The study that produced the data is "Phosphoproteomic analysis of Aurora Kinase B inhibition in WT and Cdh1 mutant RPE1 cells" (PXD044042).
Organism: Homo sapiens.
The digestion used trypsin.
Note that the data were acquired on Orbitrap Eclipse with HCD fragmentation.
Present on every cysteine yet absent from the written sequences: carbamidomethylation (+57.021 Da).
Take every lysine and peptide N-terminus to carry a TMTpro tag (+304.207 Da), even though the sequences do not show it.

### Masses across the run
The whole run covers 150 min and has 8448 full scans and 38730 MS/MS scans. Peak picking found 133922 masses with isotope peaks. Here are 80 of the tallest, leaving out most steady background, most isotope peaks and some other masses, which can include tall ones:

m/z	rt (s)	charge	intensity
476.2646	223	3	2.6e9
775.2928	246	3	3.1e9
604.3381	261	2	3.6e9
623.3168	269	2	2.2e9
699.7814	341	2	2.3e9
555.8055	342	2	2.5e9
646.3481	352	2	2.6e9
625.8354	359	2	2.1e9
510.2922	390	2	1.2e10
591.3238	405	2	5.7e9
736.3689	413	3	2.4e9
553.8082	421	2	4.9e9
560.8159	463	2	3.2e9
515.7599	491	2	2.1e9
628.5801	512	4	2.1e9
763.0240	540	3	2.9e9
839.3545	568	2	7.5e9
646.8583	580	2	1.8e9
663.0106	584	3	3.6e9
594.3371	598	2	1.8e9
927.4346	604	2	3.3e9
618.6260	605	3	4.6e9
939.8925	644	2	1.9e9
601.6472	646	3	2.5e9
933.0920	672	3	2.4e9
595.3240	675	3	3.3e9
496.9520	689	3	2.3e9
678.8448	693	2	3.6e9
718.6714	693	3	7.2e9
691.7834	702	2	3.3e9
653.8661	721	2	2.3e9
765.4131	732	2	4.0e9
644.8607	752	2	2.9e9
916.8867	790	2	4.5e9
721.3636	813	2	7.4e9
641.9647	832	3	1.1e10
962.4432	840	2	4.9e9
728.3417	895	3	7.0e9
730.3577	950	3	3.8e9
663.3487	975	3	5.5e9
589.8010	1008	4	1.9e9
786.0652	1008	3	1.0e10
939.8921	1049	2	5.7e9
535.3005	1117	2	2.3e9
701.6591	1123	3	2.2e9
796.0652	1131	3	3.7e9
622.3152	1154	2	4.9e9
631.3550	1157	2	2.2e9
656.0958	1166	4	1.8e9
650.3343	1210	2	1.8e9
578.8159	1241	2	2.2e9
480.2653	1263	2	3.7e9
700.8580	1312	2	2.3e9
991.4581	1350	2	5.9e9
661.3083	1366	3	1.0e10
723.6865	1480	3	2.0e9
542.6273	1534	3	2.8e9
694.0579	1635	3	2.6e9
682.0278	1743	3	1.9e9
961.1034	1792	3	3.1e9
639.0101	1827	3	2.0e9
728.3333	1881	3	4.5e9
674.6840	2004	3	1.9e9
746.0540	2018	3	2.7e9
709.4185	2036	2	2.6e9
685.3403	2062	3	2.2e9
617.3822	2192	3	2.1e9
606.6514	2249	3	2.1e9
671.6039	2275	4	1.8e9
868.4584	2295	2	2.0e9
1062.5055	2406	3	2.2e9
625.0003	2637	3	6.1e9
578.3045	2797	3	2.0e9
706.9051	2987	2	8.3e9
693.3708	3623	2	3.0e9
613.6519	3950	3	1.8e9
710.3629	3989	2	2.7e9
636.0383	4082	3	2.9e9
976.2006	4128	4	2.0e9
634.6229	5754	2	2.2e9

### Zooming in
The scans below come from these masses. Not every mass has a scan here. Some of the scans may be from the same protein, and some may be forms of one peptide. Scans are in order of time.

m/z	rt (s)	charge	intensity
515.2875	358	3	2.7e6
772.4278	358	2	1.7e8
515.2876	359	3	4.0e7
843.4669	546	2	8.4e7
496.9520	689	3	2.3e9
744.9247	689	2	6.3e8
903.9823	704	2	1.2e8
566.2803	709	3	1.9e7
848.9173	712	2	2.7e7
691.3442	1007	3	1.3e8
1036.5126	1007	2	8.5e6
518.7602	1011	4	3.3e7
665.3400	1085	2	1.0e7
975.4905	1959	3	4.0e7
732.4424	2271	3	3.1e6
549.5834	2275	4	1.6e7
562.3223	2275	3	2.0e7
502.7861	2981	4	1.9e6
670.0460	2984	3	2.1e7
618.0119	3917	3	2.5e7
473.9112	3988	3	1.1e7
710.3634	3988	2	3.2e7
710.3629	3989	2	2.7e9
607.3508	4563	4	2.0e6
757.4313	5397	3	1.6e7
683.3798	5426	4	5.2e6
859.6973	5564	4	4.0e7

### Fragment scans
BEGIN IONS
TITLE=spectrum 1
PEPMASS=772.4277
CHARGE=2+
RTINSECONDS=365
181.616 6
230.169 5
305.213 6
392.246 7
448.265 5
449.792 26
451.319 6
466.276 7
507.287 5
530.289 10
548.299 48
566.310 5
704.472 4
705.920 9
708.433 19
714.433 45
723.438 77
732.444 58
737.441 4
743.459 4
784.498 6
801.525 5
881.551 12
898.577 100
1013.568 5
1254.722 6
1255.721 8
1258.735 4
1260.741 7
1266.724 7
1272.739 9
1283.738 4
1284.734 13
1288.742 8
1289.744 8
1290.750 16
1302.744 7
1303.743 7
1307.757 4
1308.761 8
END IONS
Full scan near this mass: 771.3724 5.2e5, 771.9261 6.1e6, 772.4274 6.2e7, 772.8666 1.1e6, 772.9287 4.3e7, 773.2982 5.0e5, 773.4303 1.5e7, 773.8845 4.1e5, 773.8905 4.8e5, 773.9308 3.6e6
Leading candidate: SSS[Phospho]PPPRK
ID confidence: good
Other candidates: SS[Phospho]SPPPRK, speculative
Explained peaks (best match): y5 (898.58); precursor-H3PO4(2+) (723.44); b3-H3PO4 (548.30); y5(2+) (449.79); y5-NH3 (881.55); b1 (392.25); y4-NH3 (784.50); whole tag (305.21); y1 (451.32); internal PPPR (448.27); y4 (801.53); y3 (704.47)

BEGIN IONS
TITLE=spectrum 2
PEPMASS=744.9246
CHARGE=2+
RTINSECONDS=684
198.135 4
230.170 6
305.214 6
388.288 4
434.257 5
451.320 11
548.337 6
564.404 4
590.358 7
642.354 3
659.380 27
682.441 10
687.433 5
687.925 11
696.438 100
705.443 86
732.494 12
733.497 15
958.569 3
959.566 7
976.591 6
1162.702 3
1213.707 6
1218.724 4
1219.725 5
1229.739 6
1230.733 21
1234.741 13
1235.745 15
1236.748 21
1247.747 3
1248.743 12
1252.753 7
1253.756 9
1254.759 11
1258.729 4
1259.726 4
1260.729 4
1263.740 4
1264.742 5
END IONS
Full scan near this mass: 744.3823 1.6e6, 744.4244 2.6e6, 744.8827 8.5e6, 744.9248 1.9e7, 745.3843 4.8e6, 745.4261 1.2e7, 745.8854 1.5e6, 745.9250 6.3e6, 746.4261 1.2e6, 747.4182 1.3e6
Leading candidate: ERS[Phospho]PALK
ID confidence: good
Explained peaks: b3-H3PO4 (659.38); y4 (732.49); y1 (451.32); b2 (590.36); whole tag (305.21); b1 (434.26); y2 (564.40)

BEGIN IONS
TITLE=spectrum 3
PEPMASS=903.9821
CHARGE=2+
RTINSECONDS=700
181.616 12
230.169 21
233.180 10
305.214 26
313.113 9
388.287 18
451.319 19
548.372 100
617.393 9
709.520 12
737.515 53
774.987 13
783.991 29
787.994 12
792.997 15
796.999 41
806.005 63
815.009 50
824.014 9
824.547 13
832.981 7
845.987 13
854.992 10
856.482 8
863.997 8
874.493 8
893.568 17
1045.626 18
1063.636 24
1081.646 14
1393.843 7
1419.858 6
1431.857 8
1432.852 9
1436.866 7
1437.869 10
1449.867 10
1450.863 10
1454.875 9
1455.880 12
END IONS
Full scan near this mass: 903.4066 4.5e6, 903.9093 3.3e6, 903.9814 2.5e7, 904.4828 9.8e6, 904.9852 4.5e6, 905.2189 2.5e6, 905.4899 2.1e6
Leading candidate: KSS[Phospho]TS[Phospho]PK
ID confidence: fair
Other candidates: KSST[Phospho]S[Phospho]PK, speculative
Explained peaks (best match): y2 (548.37); b1 (737.52); whole tag (305.21); y1 (451.32); b3-H3PO4 (893.57); b2 (824.55); a1 (709.52); precursor-H3PO4(2+) (854.99); y3-H3PO4 (617.39)

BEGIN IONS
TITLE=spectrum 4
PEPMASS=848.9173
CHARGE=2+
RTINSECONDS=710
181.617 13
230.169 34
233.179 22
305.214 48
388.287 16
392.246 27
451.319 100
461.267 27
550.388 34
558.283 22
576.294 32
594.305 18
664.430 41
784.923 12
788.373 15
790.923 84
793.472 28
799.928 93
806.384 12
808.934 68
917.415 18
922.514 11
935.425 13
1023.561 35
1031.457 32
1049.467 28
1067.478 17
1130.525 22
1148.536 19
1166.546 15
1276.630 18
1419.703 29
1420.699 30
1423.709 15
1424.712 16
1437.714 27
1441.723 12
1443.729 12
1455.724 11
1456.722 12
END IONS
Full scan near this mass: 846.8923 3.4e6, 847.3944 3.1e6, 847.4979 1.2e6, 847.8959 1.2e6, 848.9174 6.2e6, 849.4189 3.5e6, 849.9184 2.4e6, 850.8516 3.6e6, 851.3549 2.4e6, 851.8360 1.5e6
Leading candidate: SS[Phospho]DTEENVK
ID confidence: fair
Other candidates: SSDT[Phospho]EENVK, speculative
Explained peaks (best match): y1 (451.32); precursor-H3PO4(2+) (799.93); whole tag (305.21); y3 (664.43); y6 (1023.56); y2 (550.39); b3-H3PO4 (576.29); y4 (793.47); b7-H3PO4 (1049.47); b1 (392.25); b2-H3PO4 (461.27); b8-H3PO4 (1148.54); b6-H3PO4 (935.43); b5-H3PO4 (806.38); y5 (922.51)

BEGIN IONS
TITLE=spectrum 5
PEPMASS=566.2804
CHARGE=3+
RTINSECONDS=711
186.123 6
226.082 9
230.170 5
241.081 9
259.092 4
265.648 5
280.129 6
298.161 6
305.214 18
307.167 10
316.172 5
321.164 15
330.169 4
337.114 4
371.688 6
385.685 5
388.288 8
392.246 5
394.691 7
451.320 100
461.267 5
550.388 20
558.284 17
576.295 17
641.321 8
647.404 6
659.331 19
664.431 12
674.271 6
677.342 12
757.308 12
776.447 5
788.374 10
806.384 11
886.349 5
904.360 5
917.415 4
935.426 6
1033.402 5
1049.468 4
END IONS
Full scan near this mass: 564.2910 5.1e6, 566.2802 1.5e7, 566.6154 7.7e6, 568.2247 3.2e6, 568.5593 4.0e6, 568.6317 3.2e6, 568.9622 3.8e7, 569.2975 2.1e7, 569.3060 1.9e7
Leading candidate: SS[Phospho]DTEENVK
ID confidence: good
Explained peaks: y1 (451.32); y2 (550.39); whole tag (305.21); b3-H3PO4 (576.30); b4-H2O (757.31); b4-H3PO4 (677.34); y3 (664.43); b5-H3PO4 (806.38); internal EE-H2O (241.08); y3-NH3 (647.40); b6-H3PO4 (935.43); b3 (674.27); y4-NH3 (776.45); b5-H2O (886.35); b5 (904.36); b6 (1033.40); b1 (392.25); b2-H3PO4 (461.27); b7-H3PO4 (1049.47); internal EE (259.09)

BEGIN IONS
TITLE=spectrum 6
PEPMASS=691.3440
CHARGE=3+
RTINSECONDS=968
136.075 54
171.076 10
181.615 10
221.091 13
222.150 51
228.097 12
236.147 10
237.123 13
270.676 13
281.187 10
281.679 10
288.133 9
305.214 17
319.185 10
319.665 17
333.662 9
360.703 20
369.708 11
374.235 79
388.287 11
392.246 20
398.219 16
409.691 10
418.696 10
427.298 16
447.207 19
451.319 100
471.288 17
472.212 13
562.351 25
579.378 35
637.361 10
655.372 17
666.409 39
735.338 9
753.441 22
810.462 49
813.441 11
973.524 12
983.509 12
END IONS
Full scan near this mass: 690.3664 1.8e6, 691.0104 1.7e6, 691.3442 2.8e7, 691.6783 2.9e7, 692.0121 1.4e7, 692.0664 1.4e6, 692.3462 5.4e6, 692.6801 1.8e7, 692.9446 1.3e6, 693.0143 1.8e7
Leading candidate: S[Phospho]PPSTGSTYGSSQK
ID confidence: firm
Explained peaks: y1 (451.32); imm. Y (136.08); y5 (810.46); y3 (666.41); y2 (579.38); y2-NH3 (562.35); y4 (753.44); whole tag (305.21); b2-H3PO4 (471.29); b4-H3PO4 (655.37); b1 (472.21); internal YG (221.09); y6 (973.52); b6-H3PO4 (813.44); y2-NH3(2+) (281.68); b4-H2O (735.34)

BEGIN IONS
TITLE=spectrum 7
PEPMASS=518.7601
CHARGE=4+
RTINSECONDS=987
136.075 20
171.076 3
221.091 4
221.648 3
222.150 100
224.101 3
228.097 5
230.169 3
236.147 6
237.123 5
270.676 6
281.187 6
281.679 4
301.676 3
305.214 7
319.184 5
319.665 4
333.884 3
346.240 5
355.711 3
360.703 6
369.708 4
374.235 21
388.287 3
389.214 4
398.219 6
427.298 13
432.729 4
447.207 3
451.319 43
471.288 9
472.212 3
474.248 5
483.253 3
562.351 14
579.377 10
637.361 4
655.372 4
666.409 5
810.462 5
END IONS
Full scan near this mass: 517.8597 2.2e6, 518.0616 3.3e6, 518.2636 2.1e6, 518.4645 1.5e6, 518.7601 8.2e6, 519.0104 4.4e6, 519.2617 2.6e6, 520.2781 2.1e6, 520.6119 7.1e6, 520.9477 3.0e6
The same neutral mass as scan 6, at another charge and at about the same time. The peaks in common include scan 6's b1, y1, y2, y3 and y5.
Leading candidate: S[Phospho]PPSTGSTYGSSQK
ID confidence: firm
Explained peaks: y1 (451.32); imm. Y (136.08); y2-NH3 (562.35); y2 (579.38); b2-H3PO4 (471.29); whole tag (305.21); y5 (810.46); y3 (666.41); y2-NH3(2+) (281.68); b4-H3PO4 (655.37); b1 (472.21)

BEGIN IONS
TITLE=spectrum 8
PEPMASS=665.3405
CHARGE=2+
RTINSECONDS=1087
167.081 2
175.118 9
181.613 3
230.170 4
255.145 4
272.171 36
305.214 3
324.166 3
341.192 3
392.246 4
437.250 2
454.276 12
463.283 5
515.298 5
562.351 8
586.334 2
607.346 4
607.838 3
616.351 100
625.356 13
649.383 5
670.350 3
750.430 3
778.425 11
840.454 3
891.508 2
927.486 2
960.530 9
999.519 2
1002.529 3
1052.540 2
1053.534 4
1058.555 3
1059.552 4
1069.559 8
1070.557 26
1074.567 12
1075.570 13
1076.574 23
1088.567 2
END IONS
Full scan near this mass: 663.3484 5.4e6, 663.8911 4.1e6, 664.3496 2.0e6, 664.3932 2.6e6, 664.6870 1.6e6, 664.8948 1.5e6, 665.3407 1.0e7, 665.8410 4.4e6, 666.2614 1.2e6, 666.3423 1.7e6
Leading candidate: SAVSELS[Phospho]PR
ID confidence: firm
Explained peaks: precursor-H3PO4(2+) (616.35); y2 (272.17); y4-H3PO4 (454.28); b5 (778.43); y1 (175.12); b7-H3PO4 (960.53); b3 (562.35); b4 (649.38); b2 (463.28); b1 (392.25); y2-NH3 (255.15); a5 (750.43); whole tag (305.21); y8-H3PO4 (840.45); y6-H3PO4 (670.35); y3-H3PO4 (341.19); b6 (891.51)

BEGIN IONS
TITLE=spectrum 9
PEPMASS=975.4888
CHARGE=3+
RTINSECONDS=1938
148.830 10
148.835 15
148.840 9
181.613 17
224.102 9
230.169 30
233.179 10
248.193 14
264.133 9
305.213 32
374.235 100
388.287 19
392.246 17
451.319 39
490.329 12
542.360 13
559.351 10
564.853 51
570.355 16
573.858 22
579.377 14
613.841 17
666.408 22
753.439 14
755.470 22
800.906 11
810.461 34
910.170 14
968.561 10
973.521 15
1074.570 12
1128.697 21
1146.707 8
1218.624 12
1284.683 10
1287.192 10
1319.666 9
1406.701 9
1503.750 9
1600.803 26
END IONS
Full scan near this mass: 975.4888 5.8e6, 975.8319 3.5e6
Compared with scan 7, this peptide measures about 852.43 Da heavier. Recurring here: that scan's y1, y2, y3 and y5.
Leading candidate: S[Phospho]PVGKS[Phospho]PPSTGSTYGSSQK
ID confidence: firm
Explained peaks: y1 (451.32); y5 (810.46); whole tag (305.21); y13 (1600.80); y3 (666.41); b6-H3PO4(2+) (613.84); b3-H3PO4 (570.36); y6 (973.52); y4 (753.44); y2 (579.38); y9 (1218.62); y7 (1074.57); y13(2+) (800.91); y11 (1406.70); y12 (1503.75); y10 (1319.67)

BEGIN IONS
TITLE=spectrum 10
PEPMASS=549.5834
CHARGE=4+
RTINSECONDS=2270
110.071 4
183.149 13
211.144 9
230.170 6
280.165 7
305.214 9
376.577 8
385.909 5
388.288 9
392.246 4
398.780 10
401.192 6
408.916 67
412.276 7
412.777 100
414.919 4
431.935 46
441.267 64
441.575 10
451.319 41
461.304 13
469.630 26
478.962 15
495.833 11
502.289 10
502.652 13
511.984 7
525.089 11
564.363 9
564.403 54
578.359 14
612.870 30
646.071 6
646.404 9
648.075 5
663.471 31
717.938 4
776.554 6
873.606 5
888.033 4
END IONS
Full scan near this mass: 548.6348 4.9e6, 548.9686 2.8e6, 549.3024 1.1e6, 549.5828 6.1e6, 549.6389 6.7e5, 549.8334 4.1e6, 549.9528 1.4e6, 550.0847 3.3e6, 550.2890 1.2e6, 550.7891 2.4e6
Leading candidate: SKPPHS[Phospho]PLVLK
ID confidence: firm
Explained peaks: b2(2+) (412.78); y2 (564.40); y1 (451.32); y3 (663.47); b6-H3PO4(2+) (612.87); b5(2+) (578.36); b3(2+) (461.30); internal PL-CO (183.15); precursor-H3PO4(4+) (525.09); b6(3+) (441.58); whole tag (305.21); internal PL (211.14); y4 (776.55); y5 (873.61); b5(3+) (385.91); b8-H3PO4(2+) (717.94); imm. H (110.07); b1 (392.25)

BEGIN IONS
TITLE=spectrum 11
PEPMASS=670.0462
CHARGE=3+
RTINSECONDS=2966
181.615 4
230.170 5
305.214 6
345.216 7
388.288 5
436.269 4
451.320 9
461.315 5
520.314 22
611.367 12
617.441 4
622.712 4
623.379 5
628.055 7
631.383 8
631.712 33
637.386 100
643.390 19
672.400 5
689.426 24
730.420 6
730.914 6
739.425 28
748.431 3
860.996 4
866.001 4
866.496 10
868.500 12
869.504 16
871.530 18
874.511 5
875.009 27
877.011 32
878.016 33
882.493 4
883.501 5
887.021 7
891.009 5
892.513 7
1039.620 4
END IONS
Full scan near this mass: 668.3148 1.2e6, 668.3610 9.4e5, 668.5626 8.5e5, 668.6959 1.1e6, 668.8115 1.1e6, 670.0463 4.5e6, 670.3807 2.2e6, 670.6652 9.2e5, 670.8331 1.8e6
Leading candidate: RIDIS[Phospho]PSTFRK
ID confidence: good
Explained peaks: precursor-H3PO4(3+) (637.39); b3 (689.43); y6(2+) (520.31); b5-H3PO4 (871.53); y8-H3PO4(2+) (611.37); y1 (451.32); b3(2+) (345.22); whole tag (305.21); b10-H3PO4(2+) (730.42); b1 (461.32); b3-NH3 (672.40); b5-H3PO4(2+) (436.27); y6 (1039.62)

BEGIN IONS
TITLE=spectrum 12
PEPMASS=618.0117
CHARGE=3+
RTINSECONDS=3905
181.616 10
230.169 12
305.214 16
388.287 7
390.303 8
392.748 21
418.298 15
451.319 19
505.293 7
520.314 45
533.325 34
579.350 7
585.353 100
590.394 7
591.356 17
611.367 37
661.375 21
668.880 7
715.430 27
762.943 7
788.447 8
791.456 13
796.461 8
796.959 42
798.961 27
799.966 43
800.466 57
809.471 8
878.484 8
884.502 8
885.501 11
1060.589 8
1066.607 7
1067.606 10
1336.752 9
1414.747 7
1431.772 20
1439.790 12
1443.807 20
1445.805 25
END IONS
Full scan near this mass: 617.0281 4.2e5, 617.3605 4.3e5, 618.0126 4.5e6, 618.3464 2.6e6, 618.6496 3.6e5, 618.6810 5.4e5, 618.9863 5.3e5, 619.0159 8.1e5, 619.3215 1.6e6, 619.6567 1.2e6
Against scan 11, this peptide measures about 156.10 Da lighter. The peaks in common include that scan's y1 and y6(2+). Moved by the same mass: that scan's b3 to 533.33 (b2 here).
Leading candidate: IDIS[Phospho]PSTFRK
ID confidence: good
Explained peaks: precursor-H3PO4(3+) (585.35); y6(2+) (520.31); y8-H3PO4(2+) (611.37); b2 (533.33); b4-H3PO4 (715.43); y1 (451.32); whole tag (305.21); b1 (418.30); y9-H3PO4 (1336.75); a1 (390.30); y9-H3PO4(2+) (668.88); y2-NH3 (590.39)

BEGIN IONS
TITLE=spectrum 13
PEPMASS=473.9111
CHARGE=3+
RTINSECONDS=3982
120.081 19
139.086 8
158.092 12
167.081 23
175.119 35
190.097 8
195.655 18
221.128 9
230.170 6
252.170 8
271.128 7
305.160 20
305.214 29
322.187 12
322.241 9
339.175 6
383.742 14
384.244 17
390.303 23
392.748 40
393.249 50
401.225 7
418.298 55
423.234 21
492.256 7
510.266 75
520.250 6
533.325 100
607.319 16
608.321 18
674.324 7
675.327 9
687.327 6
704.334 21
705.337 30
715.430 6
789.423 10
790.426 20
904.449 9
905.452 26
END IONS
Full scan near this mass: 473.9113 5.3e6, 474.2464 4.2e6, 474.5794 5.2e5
Leading candidate: IDIS[Phospho]PSTFR
ID confidence: firm
Explained peaks: b2 (533.33); y4 (510.27); b1 (418.30); y1 (175.12); whole tag (305.21); a1 (390.30); y3 (423.23); y2-NH3 (305.16); imm. F (120.08); y5 (607.32); y1-NH3 (158.09); y2 (322.19); y7-H3PO4 (789.42); y8-H3PO4 (904.45); y4-H2O (492.26); b4-H3PO4 (715.43)

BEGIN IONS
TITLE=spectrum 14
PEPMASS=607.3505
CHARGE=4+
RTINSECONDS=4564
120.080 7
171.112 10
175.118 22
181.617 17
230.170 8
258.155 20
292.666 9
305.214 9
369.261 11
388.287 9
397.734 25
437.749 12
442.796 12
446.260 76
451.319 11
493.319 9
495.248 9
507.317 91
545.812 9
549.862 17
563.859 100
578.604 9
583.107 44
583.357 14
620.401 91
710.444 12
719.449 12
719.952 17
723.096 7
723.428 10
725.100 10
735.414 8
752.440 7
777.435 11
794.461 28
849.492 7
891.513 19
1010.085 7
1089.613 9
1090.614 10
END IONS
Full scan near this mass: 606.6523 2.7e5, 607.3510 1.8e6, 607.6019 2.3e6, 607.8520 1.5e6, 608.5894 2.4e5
Leading candidate: KFELLPTPPLS[Phospho]PSRR
ID confidence: good
Explained peaks: b4(2+) (563.86); b3(2+) (507.32); b5(2+) (620.40); y8-H3PO4(2+) (446.26); y7-H3PO4 (794.46); y7-H3PO4(2+) (397.73); y1 (175.12); y4(2+) (258.16); y8-H3PO4 (891.51); b7(2+) 13C (719.95); b2(2+) (442.80); b7-H2O(2+) (710.44); b7(2+) (719.45); b1(2+) (369.26); y10-H3PO4 13C (1090.61); whole tag (305.21); y5-H3PO4(2+) (292.67); y10-H3PO4 (1089.61); y8(2+) (495.25); imm. F (120.08)

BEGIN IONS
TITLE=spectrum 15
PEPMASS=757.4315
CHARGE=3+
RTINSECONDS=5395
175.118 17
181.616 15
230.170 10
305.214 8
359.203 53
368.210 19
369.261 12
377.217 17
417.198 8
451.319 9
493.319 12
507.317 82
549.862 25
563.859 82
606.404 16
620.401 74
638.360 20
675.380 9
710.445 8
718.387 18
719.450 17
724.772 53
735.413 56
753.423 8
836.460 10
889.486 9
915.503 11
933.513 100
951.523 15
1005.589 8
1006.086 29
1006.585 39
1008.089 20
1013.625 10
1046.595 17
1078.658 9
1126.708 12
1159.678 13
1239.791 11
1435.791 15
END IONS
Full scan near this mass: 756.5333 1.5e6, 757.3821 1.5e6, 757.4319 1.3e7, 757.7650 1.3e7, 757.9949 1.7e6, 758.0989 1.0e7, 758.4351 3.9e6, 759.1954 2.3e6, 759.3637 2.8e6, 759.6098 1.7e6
Against scan 14, the neutral mass is about 156.10 Da lighter. Shared peaks include that scan's b1(2+), b3(2+), b4(2+), b5(2+), b7(2+) and y1. Moved by the same mass, divided by the ion's charge: that scan's y8(2+) to 417.20 (y7(2+) here).
Leading candidate: KFELLPTPPLS[Phospho]PSR
ID confidence: firm
Explained peaks: y9-H3PO4 (933.51); b4(2+) (563.86); b3(2+) (507.32); b5(2+) (620.40); y7-H3PO4 (735.41); y3 (359.20); precursor-H3PO4(3+) (724.77); y6-H3PO4 (638.36); y7-H3PO4(2+) (368.21); y10-H3PO4 (1046.60); y1 (175.12); b7(2+) (719.45); y13-H3PO4 (1435.79); y11-H3PO4 (1159.68); b4 (1126.71); b1(2+) (369.26); b5 (1239.79); b3 (1013.63); y8-H3PO4 (836.46); y7(2+) (417.20); b7-H2O(2+) (710.45); whole tag (305.21)

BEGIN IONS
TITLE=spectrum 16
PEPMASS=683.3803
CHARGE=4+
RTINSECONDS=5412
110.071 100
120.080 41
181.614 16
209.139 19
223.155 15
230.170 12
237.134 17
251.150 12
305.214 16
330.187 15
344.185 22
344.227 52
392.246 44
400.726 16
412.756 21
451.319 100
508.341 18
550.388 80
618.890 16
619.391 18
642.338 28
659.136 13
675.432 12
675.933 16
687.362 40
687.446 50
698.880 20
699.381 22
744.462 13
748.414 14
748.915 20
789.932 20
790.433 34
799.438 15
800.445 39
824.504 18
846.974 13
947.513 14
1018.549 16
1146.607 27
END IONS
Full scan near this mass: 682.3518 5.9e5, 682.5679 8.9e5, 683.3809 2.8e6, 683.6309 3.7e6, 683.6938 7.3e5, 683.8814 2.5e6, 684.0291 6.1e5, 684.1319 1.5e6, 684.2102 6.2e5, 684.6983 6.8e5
Leading candidate: SPS[Phospho]ELFAQHIVTIVHHVK
ID confidence: good
Other candidates: S[Phospho]PSELFAQHIVTIVHHVK, speculative
Explained peaks (best match): y1 (451.32); imm. H (110.07); y2 (550.39); y3(2+) (344.23); y3 (687.45); b1 (392.25); imm. F (120.08); b4-H3PO4 (687.36); b5-H3PO4 (800.45); b9-H3PO4(2+) (642.34); b8-H3PO4 (1146.61); b10-H3PO4(2+) 13C (699.38); y4(2+) (412.76); b10-H3PO4(2+) (698.88); b11-H3PO4(2+) 13C (748.92); internal VH-CO (209.14); y4 (824.50); y8(2+) 13C (619.39); internal VH (237.13); y8(2+) (618.89); b7-H3PO4 (1018.55); y9(2+) 13C (675.93); whole tag (305.21); internal HI-CO (223.16); b6-H3PO4 (947.51); b11-H3PO4(2+) (748.41); internal HI (251.15); y9(2+) (675.43)

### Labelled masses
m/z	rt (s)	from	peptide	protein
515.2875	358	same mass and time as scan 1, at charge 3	SSS[Phospho]PPPRK (site uncertain)	THRAP3
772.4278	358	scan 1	SSS[Phospho]PPPRK (site uncertain)	THRAP3
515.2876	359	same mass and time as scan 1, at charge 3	SSS[Phospho]PPPRK (site uncertain)	THRAP3
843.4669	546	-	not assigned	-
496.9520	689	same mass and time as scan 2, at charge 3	ERS[Phospho]PALK	THRAP3
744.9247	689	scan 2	ERS[Phospho]PALK	THRAP3
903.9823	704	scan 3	KSS[Phospho]TS[Phospho]PK (site uncertain)	THRAP3
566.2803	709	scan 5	SS[Phospho]DTEENVK	MYC
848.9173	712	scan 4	SS[Phospho]DTEENVK (site uncertain)	MYC
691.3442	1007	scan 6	S[Phospho]PPSTGSTYGSSQK	THRAP3
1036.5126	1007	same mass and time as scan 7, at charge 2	S[Phospho]PPSTGSTYGSSQK	THRAP3
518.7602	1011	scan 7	S[Phospho]PPSTGSTYGSSQK	THRAP3
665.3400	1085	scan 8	SAVSELS[Phospho]PR	THRAP3
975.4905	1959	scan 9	S[Phospho]PVGKS[Phospho]PPSTGSTYGSSQK	THRAP3
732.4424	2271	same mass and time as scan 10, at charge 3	SKPPHS[Phospho]PLVLK	MYC
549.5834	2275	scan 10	SKPPHS[Phospho]PLVLK	MYC
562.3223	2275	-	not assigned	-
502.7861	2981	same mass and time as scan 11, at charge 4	RIDIS[Phospho]PSTFRK	THRAP3
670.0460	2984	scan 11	RIDIS[Phospho]PSTFRK	THRAP3
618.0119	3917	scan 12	IDIS[Phospho]PSTFRK	THRAP3
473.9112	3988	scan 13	IDIS[Phospho]PSTFR	THRAP3
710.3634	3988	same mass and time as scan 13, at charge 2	IDIS[Phospho]PSTFR	THRAP3
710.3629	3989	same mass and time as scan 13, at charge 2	IDIS[Phospho]PSTFR	THRAP3
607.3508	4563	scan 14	KFELLPTPPLS[Phospho]PSRR	MYC
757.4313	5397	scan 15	KFELLPTPPLS[Phospho]PSR	MYC (or a close relative)
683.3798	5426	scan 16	SPS[Phospho]ELFAQHIVTIVHHVK (site uncertain)	THRAP3
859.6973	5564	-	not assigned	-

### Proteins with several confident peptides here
- Scans 1, 2, 3, 6, 7, 8, 9, 11, 12, 13 and 16: 10 peptides of Thyroid hormone receptor-associated protein 3 (THRAP3, Q9Y2W1). These scans cover residues 237-252, 315-333, 533-540, 622-639, 678-688 and 915-921 of its 955 residues.
- Scans 4, 5, 10, 14 and 15: 4 peptides of Myc proto-oncogene protein (MYC, P01106). These scans cover residues 67-81, 303-313 and 362-370 of its 454 residues. 1 of the peptides could also come from a close relative.